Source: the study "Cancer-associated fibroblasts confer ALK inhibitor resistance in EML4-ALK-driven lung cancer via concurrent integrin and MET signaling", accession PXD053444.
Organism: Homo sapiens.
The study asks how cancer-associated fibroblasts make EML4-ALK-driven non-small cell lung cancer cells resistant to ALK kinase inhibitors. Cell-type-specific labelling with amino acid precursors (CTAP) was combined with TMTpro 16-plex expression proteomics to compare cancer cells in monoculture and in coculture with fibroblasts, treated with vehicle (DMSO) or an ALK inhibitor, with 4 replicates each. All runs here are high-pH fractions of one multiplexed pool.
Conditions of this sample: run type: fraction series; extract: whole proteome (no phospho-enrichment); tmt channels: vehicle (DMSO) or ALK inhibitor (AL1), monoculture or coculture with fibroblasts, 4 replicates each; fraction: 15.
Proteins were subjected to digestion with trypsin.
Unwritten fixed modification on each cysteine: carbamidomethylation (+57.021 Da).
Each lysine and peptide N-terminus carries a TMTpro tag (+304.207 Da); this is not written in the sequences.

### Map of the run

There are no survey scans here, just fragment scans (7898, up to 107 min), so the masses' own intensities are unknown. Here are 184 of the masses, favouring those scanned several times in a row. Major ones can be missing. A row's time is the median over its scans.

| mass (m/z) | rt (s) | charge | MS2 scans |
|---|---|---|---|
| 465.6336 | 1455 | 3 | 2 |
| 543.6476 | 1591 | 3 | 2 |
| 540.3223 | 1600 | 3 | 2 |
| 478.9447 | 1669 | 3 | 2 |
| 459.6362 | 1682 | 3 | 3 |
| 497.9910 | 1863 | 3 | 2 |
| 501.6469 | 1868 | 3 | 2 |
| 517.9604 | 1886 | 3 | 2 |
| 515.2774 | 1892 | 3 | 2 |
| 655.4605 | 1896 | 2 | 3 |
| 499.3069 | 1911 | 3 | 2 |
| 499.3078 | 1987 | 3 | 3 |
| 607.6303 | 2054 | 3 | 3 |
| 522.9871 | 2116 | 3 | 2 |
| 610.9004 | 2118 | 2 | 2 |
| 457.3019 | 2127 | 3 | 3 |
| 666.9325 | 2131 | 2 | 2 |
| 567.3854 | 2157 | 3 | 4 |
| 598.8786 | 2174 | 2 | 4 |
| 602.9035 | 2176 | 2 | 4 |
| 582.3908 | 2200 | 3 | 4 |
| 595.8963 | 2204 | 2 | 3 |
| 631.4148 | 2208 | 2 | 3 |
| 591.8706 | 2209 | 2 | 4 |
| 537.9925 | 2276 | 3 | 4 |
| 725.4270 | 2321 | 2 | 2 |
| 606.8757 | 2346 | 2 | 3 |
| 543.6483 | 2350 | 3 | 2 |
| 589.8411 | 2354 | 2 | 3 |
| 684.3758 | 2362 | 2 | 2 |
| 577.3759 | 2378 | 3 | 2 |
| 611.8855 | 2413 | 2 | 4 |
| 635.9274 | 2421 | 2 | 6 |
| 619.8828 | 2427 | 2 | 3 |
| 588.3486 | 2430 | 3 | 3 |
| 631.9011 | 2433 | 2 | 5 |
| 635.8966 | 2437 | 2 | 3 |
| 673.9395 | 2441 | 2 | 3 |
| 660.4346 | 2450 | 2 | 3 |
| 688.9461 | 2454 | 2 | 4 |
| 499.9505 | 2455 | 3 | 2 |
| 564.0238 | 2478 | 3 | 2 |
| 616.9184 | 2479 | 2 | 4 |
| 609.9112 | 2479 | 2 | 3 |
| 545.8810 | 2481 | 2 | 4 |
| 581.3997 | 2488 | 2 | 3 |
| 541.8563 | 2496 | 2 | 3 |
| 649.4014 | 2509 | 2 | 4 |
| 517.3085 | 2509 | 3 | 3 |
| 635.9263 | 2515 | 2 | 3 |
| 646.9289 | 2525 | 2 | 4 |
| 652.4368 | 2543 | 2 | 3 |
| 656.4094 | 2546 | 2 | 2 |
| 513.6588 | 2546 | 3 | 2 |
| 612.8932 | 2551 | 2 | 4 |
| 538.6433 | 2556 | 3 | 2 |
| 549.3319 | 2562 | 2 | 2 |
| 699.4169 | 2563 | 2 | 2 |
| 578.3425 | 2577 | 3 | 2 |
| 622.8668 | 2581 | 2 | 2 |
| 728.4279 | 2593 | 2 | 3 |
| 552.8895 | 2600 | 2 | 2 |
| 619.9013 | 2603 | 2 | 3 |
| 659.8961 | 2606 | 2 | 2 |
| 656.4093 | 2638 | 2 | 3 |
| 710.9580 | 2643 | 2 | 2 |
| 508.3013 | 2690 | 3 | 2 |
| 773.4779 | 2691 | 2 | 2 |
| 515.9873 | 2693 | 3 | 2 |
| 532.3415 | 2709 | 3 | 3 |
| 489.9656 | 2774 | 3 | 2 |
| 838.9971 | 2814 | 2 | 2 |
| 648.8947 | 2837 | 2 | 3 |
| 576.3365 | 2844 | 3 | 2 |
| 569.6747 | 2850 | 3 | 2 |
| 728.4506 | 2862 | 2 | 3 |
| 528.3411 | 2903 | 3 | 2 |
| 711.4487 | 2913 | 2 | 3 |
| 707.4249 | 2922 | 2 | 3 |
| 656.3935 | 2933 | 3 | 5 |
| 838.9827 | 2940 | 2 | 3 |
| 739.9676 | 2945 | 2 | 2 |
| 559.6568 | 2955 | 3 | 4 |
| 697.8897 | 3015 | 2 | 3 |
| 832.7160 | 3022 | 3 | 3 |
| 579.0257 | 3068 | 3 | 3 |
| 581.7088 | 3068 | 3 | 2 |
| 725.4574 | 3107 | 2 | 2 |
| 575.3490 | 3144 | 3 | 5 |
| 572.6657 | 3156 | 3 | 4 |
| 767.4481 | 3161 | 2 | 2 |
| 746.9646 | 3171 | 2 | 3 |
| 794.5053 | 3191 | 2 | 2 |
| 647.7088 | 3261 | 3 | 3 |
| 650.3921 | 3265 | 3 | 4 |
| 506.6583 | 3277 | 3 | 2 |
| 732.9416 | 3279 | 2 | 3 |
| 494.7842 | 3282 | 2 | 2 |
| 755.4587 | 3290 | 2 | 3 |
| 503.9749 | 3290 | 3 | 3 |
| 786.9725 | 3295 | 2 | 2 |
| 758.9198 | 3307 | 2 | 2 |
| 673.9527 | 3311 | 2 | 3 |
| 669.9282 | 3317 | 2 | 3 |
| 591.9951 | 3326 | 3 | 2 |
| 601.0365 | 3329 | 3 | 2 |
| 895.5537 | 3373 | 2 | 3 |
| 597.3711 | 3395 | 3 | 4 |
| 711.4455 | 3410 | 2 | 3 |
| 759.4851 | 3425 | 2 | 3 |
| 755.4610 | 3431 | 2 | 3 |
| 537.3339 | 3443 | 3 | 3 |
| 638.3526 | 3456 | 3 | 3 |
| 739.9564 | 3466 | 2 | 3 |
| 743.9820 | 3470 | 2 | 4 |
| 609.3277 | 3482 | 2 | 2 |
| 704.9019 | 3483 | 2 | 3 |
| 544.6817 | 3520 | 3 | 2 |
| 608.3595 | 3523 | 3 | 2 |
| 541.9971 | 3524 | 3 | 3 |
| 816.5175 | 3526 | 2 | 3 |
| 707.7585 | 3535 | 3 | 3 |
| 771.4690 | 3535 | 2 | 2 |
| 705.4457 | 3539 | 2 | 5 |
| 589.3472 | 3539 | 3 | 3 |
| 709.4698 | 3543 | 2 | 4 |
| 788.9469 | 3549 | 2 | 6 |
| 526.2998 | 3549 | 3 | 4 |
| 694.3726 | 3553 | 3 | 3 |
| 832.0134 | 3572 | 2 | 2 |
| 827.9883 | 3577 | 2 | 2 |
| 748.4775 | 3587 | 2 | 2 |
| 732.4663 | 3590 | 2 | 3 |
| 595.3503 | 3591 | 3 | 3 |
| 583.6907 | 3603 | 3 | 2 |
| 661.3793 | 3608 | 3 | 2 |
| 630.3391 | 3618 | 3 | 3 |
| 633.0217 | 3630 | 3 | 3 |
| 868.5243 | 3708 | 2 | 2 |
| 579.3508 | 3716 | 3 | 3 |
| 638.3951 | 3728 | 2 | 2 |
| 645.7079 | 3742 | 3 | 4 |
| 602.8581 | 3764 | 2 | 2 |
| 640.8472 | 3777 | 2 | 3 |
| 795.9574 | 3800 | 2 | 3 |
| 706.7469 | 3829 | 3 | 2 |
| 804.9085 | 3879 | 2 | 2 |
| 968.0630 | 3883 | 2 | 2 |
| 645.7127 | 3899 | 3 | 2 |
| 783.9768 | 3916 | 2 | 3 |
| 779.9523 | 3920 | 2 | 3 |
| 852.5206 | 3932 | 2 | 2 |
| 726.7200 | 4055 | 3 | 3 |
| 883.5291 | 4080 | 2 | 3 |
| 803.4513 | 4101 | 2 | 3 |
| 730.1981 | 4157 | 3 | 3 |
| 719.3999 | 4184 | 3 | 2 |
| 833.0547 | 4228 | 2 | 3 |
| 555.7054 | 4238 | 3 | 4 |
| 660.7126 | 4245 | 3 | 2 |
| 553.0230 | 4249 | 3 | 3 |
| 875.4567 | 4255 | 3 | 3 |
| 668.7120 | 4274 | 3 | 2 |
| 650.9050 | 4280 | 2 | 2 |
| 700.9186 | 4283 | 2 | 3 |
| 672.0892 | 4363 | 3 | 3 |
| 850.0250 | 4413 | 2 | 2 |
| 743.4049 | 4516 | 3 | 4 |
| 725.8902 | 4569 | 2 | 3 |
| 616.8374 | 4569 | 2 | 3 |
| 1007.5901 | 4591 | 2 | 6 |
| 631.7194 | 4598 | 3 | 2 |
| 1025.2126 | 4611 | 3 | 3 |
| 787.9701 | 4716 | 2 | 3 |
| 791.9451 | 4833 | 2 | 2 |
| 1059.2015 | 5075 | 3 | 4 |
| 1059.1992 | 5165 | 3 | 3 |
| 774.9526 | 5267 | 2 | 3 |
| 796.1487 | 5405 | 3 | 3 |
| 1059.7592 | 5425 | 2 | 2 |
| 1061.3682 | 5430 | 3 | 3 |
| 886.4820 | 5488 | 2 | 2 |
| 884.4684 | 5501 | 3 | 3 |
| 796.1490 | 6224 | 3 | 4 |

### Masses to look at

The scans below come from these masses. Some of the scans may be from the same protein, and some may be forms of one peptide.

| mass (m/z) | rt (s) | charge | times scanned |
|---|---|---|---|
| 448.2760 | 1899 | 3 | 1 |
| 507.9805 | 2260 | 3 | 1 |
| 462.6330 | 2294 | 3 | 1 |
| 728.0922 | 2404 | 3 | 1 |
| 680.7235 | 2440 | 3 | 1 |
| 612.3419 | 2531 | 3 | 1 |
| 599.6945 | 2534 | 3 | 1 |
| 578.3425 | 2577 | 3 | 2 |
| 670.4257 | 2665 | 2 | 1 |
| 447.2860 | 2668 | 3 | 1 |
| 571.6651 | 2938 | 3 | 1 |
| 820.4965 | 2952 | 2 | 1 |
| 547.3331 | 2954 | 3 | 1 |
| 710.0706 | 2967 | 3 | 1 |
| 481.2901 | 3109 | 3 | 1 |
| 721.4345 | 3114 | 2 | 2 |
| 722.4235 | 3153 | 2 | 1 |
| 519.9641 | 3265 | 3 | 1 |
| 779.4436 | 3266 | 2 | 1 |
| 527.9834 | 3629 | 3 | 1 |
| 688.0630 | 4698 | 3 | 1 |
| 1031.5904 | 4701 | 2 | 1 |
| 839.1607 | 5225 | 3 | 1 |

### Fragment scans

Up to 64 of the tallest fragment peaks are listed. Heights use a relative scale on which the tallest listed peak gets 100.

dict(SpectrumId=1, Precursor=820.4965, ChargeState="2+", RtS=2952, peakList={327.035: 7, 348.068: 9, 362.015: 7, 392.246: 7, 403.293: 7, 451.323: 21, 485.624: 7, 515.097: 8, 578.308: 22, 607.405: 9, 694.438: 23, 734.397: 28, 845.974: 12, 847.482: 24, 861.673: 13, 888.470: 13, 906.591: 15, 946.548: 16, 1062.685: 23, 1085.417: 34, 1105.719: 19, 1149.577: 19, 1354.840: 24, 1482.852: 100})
Ions assigned:
  451.323 y1 +K
  607.405 y3 +GV
  694.438 y4 +S
  906.591 y6 +IV
  1062.685 y8 +GV
  392.246 b1 +S
  578.308 b3 +AD
  734.397 b5 +GV
  847.482 b6 +I
  946.548 b7 +V
Call: SADGVIVSGVK
How sure: 0.99
From: Sorting nexin-6 (SNX6, Q9UNH7)

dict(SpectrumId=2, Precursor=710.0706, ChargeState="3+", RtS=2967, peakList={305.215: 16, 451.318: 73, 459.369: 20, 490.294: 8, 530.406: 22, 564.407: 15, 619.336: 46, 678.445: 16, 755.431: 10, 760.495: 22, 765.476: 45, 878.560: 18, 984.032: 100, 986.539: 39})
Ions assigned:
  451.318 y1 +K
  564.407 y2 +L
  678.445 y3 +N
  765.476 y4 +S
  878.560 y5 +L
  755.431 y10 2+
  490.294 b2 +GQ
  619.336 b3 +E
  305.215 tag ion
Call: GQEQREFALSNLK
How sure: 0.99
From: Probable ATP-dependent RNA helicase DDX23 (DDX23, Q9BUQ8)

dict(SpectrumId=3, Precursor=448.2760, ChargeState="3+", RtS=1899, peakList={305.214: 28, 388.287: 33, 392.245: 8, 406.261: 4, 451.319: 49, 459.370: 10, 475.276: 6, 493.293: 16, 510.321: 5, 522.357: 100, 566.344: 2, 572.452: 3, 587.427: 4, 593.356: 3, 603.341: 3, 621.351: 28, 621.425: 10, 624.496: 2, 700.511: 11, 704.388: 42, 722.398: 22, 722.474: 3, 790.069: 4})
Ions assigned:
  451.319 y1 +K
  522.357 y2 +A
  621.425 y3 +V
  722.474 y4 +T
  392.245 b1 +S
  493.293 b2 +T
  621.351 b3 +Q
  722.398 b4 +T
  603.341 b3-H2O
  704.388 b4-H2O
  593.356 a3
  305.214 tag ion
Call: STQTVAK
How sure: 0.99
From: Microtubule-associated protein 4 (MAP4, P27816)

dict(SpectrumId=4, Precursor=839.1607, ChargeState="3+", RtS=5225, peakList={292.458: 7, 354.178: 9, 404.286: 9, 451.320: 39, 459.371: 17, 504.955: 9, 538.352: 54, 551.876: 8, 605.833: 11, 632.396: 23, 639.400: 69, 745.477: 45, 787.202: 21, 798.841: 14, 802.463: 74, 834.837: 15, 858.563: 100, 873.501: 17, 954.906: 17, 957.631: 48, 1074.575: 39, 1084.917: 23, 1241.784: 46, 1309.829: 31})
Ions assigned:
  451.320 y1 +K
  538.352 y2 +S
  639.400 y3 +T
  802.463 y4 +Y
  873.501 y5 +A
  1074.575 y7 +NS
  404.286 b1 +V
  632.396 b3 +LD
  745.477 b4 +L
  858.563 b5 +I
  957.631 b6 +V
  1241.784 b9 +NGI
Call: VLDLIVNGISINSAYTSK
How sure: 0.99
From: Plasma membrane calcium-transporting ATPase 4 (ATP2B4, P23634)

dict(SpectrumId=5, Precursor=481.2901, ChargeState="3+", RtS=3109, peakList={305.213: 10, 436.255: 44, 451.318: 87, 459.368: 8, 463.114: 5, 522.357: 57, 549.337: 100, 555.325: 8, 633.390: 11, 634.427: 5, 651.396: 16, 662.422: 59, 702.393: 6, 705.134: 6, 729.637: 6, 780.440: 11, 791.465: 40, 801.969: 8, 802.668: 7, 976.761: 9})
Ions assigned:
  451.318 y1 +K
  522.357 y2 +A
  651.396 y3 +E
  780.440 y4 +E
  436.255 b1 +M
  549.337 b2 +L
  662.422 b3 +L
  791.465 b4 +E
  633.390 y3-H2O
  634.427 a3
  305.213 tag ion
Call: MLLEEAK
How sure: 0.55
Runners-up: MIIEEAK [0.45]
These differ only by I and L, which have the same mass.
From: Laminin subunit beta-1 (LAMB1, P07942) (or a close relative)

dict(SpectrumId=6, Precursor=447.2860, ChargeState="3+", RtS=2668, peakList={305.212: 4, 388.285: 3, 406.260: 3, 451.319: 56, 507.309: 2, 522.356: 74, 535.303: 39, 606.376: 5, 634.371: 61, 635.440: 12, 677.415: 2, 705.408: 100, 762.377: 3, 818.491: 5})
Ions assigned:
  451.319 y1 +K
  522.356 y2 +A
  635.440 y3 +L
  406.260 b1 +T
  535.303 b2 +E
  634.371 b3 +V
  705.408 b4 +A
  818.491 b5 +L
  507.309 a2
  606.376 a3
  677.415 a4
  305.212 tag ion
Call: TEVALAK
How sure: 0.99
From: Microtubule-associated protein 4 (MAP4, P27816)

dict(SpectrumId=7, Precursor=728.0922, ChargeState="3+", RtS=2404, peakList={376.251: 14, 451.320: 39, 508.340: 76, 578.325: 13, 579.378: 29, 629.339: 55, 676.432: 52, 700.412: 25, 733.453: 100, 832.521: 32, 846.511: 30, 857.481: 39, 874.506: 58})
Ions assigned:
  451.320 y1 +K
  508.340 y2 +G
  579.378 y3 +A
  676.432 y4 +P
  733.453 y5 +G
  832.521 y6 +V
  376.251 b1 +A
  874.506 b6
  700.412 b4-H2O
  857.481 b6-NH3
  846.511 a6
Call: AGERGVPGPPGAVGPAGK
How sure: 0.90
From: Collagen alpha-1(I) chain (COL1A1, P02452)

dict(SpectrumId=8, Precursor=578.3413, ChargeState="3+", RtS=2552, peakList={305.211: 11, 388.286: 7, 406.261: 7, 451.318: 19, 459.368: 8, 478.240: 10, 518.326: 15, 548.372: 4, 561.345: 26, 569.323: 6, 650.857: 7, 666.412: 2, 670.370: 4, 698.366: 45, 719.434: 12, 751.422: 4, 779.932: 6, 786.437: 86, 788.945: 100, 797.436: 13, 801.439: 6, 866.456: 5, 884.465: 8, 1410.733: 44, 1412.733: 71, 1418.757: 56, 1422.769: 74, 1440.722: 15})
Ions assigned:
  451.318 y1 +K
  518.326 y6 2+
  406.261 b1 +T
  569.323 b2 +Y
  698.366 b3 +E
  797.436 b4 +V
  884.465 b5 +S
  719.434 y3-NH3
  866.456 b5-H2O
  670.370 a3
  305.211 tag ion
Call: TYEVSLREK
How sure: 0.99
From: DNA damage-binding protein 1 (DDB1, Q16531)

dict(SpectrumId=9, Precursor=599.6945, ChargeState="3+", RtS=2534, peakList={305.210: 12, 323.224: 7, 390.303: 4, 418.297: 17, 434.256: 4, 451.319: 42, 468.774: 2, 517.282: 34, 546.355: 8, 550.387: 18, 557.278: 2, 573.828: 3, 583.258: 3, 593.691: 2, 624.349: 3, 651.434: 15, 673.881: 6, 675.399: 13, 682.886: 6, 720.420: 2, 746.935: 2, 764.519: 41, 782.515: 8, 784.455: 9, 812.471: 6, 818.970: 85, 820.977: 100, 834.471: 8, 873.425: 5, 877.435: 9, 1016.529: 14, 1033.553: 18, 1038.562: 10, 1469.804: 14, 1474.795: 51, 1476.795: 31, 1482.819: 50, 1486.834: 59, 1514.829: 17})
Ions assigned:
  451.319 y1 +K
  550.387 y2 +V
  651.434 y3 +T
  764.519 y4 +L
  418.297 b1 +L
  546.355 b2 +Q
  675.399 b3 +E
  1033.553 b6 +RSD
  517.282 b6 2+
  573.828 b7 2+ +L
  624.349 b8 2+ +T
  673.881 b9 2+ +V
  1016.529 b6-NH3
  390.303 a1
  593.691 precursor-H2O 3+
Call: LQERSDLTVK
How sure: 0.99
From: Serine palmitoyltransferase 1 (SPTLC1, O15269)

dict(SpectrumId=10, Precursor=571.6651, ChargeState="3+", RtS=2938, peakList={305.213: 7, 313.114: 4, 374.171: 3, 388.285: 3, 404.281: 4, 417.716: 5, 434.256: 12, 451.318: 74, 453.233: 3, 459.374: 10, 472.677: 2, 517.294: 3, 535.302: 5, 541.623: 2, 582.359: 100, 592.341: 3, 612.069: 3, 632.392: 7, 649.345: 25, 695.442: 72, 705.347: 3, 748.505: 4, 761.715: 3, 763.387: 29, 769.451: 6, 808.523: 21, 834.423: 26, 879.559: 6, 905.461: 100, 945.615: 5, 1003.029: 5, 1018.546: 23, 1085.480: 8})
Ions assigned:
  451.318 y1 +K
  582.359 y2 +M
  695.442 y3 +I
  808.523 y4 +I
  879.559 y5 +A
  434.256 b1 +E
  535.302 b2 +T
  649.345 b3 +N
  763.387 b4 +N
  834.423 b5 +A
  905.461 b6 +A
  1018.546 b7 +I
  517.294 b2-H2O
  305.213 tag ion
Call: ETNNAAIIMK
How sure: 0.99
From: Glia maturation factor beta (GMFB, P60983)

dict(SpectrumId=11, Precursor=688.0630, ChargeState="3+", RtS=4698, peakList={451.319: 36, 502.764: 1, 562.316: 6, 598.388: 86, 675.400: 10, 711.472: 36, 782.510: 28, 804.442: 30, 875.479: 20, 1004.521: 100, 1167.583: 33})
Ions assigned:
  451.319 y1 +K
  598.388 y2 +F
  711.472 y3 +I
  782.510 y4 +A
  562.316 b2 +QE
  675.400 b3 +L
  804.442 b4 +E
  875.479 b5 +A
  1004.521 b6 +E
  1167.583 b7 +Y
Call: QELEAEYLAIFK
How sure: 0.99
From: Sorting nexin-6 (SNX6, Q9UNH7) (or a close relative)

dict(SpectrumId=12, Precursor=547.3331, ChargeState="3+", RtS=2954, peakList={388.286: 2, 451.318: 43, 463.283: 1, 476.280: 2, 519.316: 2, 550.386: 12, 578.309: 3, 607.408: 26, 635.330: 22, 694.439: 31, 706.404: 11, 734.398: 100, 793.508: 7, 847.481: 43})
Same neutral mass as scan 1, at another charge and at about the same time. Recurring here: that scan's b3, b5, b6, y1, y3 and y4.
Ions assigned:
  451.318 y1 +K
  550.386 y2 +V
  607.408 y3 +G
  694.439 y4 +S
  793.508 y5 +V
  463.283 b2 +SA
  578.309 b3 +D
  635.330 b4 +G
  734.398 b5 +V
  847.481 b6 +I
  706.404 a5
Call: SADGVIVSGVK
How sure: 0.99
From: Sorting nexin-6 (SNX6, Q9UNH7)

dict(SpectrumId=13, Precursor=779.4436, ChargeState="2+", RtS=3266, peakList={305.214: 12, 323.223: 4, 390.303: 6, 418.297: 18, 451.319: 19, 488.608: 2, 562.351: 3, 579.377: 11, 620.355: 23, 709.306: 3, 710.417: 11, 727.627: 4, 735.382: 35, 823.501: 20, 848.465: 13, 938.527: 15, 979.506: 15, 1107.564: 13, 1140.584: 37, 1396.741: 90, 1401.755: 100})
Ions assigned:
  451.319 y1 +K
  579.377 y2 +Q
  710.417 y3 +M
  823.501 y4 +L
  938.527 y5 +D
  1140.584 y7 +SD
  418.297 b1 +I
  620.355 b3 +SD
  735.382 b4 +D
  848.465 b5 +L
  979.506 b6 +M
  1107.564 b7 +Q
  562.351 y2-NH3
  390.303 a1
  305.214 tag ion
Call: ISDDLMQK
How sure: 0.99
From: 26S proteasome non-ATPase regulatory subunit 3 (PSMD3, O43242)

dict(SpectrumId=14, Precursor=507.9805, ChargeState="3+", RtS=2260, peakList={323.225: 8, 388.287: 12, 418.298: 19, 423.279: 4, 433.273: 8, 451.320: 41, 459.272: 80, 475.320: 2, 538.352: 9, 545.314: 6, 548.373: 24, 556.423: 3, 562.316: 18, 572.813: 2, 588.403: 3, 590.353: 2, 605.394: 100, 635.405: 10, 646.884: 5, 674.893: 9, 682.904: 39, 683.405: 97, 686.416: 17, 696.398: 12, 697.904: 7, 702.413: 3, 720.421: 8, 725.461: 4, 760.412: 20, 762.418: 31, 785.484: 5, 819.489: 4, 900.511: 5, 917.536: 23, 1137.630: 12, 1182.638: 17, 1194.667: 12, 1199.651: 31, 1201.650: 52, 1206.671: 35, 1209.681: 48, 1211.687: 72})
Ions assigned:
  451.320 y1 +K
  548.373 y2 +P
  605.394 y3 +G
  720.421 y4 +D
  819.489 y5 +V
  418.298 b1 +L
  917.536 b5
  459.272 b5 2+
  702.413 y4-H2O
  686.416 b3-NH3
  785.484 b4-NH3
  900.511 b5-NH3
Call: LERVDGPK
How sure: 0.99
From: Ras-related GTP-binding protein A (RRAGA, Q7L523) (or a close relative)

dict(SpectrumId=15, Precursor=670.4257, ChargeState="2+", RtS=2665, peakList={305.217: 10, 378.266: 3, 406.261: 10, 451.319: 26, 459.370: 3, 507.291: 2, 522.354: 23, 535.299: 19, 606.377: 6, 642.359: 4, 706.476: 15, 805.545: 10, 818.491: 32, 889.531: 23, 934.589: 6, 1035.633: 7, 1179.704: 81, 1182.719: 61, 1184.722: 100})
Same neutral mass as scan 6, at another charge and at about the same time. Recurring here: that scan's b1, b2, b5, y1 and y2.
Ions assigned:
  451.319 y1 +K
  522.354 y2 +A
  706.476 y4 +AL
  805.545 y5 +V
  934.589 y6 +E
  406.261 b1 +T
  535.299 b2 +E
  818.491 b5 +VAL
  889.531 b6 +A
  378.266 a1
  606.377 a3
Call: TEVALAK
How sure: 0.99
From: Microtubule-associated protein 4 (MAP4, P27816)

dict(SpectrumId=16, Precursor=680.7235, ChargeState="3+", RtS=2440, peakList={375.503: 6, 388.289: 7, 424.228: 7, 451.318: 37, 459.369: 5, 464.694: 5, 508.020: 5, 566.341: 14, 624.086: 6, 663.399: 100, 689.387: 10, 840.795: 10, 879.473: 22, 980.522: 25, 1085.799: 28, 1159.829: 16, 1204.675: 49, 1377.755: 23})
Ions assigned:
  451.318 y1 +K
  566.341 y2 +D
  663.399 y3 +P
  879.473 y5 +SE
  980.522 y6 +T
  1377.755 b10
  689.387 b10 2+
Call: RSLNSVVTSEPDK
How sure: 0.90
From: Copper-transporting ATPase 1 (ATP7A, Q04656)

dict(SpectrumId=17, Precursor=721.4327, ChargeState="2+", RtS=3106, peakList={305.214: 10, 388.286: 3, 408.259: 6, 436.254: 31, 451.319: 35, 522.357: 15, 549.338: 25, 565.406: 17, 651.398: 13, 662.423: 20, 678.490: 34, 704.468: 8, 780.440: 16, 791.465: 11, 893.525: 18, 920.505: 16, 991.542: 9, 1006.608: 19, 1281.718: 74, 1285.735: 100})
Ions assigned:
  451.319 y1 +K
  522.357 y2 +A
  651.398 y3 +E
  780.440 y4 +E
  893.525 y5 +L
  1006.608 y6 +L
  436.254 b1 +M
  549.338 b2 +L
  662.423 b3 +L
  791.465 b4 +E
  920.505 b5 +E
  991.542 b6 +A
  408.259 a1
  305.214 tag ion
Call: MLLEEAK
How sure: 0.55
Runners-up: MIIEEAK [0.45]
These differ only by I and L, which have the same mass.
From: Laminin subunit beta-1 (LAMB1, P07942) (or a close relative)

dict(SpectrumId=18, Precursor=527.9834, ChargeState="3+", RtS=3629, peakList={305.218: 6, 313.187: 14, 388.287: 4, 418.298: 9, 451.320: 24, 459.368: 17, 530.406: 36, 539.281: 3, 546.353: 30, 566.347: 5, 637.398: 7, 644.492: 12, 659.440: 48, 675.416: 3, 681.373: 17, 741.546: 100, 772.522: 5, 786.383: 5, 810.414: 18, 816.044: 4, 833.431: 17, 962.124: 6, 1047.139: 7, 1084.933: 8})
Ions assigned:
  451.320 y1 +K
  566.347 y2 +D
  681.373 y3 +D
  810.414 y4 +E
  418.298 b1 +L
  546.353 b2 +Q
  659.440 b3 +L
  772.522 b4 +L
Call: LQLLEDDK
How sure: 0.99
From: Poly [ADP-ribose] polymerase 1 (PARP1, P09874)

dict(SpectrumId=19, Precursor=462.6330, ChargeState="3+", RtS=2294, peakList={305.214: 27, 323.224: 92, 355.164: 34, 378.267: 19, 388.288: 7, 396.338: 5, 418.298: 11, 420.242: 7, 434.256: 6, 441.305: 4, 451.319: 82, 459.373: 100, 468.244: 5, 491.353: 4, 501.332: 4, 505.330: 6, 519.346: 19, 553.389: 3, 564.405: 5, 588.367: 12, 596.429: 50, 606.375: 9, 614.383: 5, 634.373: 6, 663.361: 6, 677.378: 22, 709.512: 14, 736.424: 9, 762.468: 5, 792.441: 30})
Ions assigned: nothing assigned
Call: unassigned

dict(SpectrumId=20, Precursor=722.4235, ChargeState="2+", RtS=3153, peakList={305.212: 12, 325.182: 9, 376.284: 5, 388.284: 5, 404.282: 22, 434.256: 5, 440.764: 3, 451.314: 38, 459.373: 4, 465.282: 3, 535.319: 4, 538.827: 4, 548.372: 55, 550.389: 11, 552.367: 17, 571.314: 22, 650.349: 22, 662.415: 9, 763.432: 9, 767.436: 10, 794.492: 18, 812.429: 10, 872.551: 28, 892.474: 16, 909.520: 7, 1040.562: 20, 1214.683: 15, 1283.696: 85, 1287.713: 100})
Ions assigned:
  451.314 y1 +K
  552.367 y2 +T
  794.492 y4 +LE
  909.520 y5 +D
  1040.562 y6 +M
  404.282 b1 +V
  535.319 b2 +M
  650.349 b3 +D
  763.432 b4 +L
  892.474 b5 +E
  376.284 a1
  305.212 tag ion
Call: VMDLETK
How sure: 0.99
From: NHL repeat-containing protein 2 (NHLRC2, Q8NBF2)

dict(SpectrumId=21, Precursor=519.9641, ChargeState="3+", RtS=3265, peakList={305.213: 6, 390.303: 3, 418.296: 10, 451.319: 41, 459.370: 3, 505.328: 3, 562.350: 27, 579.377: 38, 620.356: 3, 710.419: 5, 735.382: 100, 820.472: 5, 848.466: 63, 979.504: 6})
Same neutral mass as scan 13, in a different charge state and at about the same time. Shared peaks include scan 13's b1, b3, b4, b5, b6, y1, y2 and y3.
Ions assigned:
  451.319 y1 +K
  579.377 y2 +Q
  710.419 y3 +M
  418.296 b1 +I
  505.328 b2 +S
  620.356 b3 +D
  735.382 b4 +D
  848.466 b5 +L
  979.504 b6 +M
  562.350 y2-NH3
  390.303 a1
  820.472 a5
  305.213 tag ion
Call: ISDDLMQK
How sure: 0.99
From: 26S proteasome non-ATPase regulatory subunit 3 (PSMD3, O43242)

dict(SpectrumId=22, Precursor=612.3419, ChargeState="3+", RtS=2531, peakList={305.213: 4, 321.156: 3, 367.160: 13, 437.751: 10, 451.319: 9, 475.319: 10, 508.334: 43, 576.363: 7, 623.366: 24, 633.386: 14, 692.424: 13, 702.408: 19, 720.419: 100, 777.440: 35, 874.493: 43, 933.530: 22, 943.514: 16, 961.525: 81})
Ions assigned:
  451.319 y1 +K
  508.334 y2 +G
  623.366 y3 +D
  777.440 y5 +GP
  437.751 y6 2+ +P
  475.319 b2 +GL
  576.363 b3 +T
  633.386 b4 +G
  720.419 b5 +S
  874.493 b7 +PG
  961.525 b8 +S
  702.408 b5-H2O
  943.514 b8-H2O
  692.424 a5
  933.530 a8
  367.160 PGPD internal
  305.213 tag ion
Call: GLTGSPGSPGPDGK
How sure: 0.98
From: Collagen alpha-1(I) chain (COL1A1, P02452)

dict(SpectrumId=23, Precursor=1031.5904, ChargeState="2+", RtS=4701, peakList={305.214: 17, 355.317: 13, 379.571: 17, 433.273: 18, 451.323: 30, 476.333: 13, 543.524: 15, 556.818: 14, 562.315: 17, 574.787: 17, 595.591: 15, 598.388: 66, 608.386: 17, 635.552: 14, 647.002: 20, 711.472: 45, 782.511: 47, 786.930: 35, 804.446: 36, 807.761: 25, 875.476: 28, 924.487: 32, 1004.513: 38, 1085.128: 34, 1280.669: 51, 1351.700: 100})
Same neutral mass as scan 11, at another charge and at about the same time. Recurring here: scan 11's b2, b4, b5, b6, y1, y2, y3 and y4.
Ions assigned:
  451.323 y1 +K
  598.388 y2 +F
  711.472 y3 +I
  782.511 y4 +A
  433.273 b1 +Q
  562.315 b2 +E
  804.446 b4 +LE
  875.476 b5 +A
  1004.513 b6 +E
  1280.669 b8 +YL
  1351.700 b9 +A
  305.214 tag ion
Call: QELEAEYLAIFK
How sure: 0.99
From: Sorting nexin-6 (SNX6, Q9UNH7) (or a close relative)

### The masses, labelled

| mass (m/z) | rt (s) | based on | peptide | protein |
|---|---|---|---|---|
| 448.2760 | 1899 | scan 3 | STQTVAK | MAP4 |
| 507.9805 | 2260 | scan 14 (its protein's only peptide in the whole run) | LERVDGPK | RRAGA (or a close relative) (rests on one peptide) |
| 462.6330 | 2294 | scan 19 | not assigned | - |
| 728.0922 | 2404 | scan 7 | AGERGVPGPPGAVGPAGK | COL1A1 |
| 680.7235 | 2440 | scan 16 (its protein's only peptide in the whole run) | RSLNSVVTSEPDK | ATP7A (rests on one peptide) |
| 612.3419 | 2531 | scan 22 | GLTGSPGSPGPDGK | COL1A1 |
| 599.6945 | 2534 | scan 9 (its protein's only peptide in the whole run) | LQERSDLTVK | SPTLC1 (rests on one peptide) |
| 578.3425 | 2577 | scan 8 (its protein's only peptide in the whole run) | TYEVSLREK | DDB1 (rests on one peptide) |
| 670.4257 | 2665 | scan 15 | TEVALAK | MAP4 |
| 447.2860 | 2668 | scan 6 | TEVALAK | MAP4 |
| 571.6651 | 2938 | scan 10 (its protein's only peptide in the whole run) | ETNNAAIIMK | GMFB (rests on one peptide) |
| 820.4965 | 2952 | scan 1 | SADGVIVSGVK | SNX6 |
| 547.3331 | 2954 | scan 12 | SADGVIVSGVK | SNX6 |
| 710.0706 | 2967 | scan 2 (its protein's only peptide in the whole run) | GQEQREFALSNLK | DDX23 (rests on one peptide) |
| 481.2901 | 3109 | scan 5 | MLLEEAK (I or L uncertain) | LAMB1 (or a close relative) |
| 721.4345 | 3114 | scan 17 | MLLEEAK (I or L uncertain) | LAMB1 (or a close relative) |
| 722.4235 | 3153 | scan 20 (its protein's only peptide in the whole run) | VMDLETK | NHLRC2 (rests on one peptide) |
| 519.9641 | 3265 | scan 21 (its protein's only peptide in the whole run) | ISDDLMQK | PSMD3 (rests on one peptide) |
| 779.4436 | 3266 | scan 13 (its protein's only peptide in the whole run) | ISDDLMQK | PSMD3 (rests on one peptide) |
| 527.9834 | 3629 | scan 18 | LQLLEDDK | PARP1 |
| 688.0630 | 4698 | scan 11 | QELEAEYLAIFK | SNX6 (or a close relative) |
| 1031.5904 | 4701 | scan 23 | QELEAEYLAIFK | SNX6 (or a close relative) |
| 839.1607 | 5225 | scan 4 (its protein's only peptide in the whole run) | VLDLIVNGISINSAYTSK | ATP2B4 (rests on one peptide) |

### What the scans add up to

- Scans 1, 11, 12 and 23: 2 peptides of Sorting nexin-6 (SNX6, Q9UNH7). These scans cover residues 127-138 and 194-204 of its 406 residues. 1 of the peptides could also come from a close relative.
- Scans 3, 6 and 15: 2 peptides of Microtubule-associated protein 4 (MAP4, P27816). These scans cover residues 270-276 and 803-809 of its 1152 residues.
- Scans 7 and 22: 2 peptides of Collagen alpha-1(I) chain (COL1A1, P02452). These scans cover residues 539-552 and 595-612 of its 1464 residues.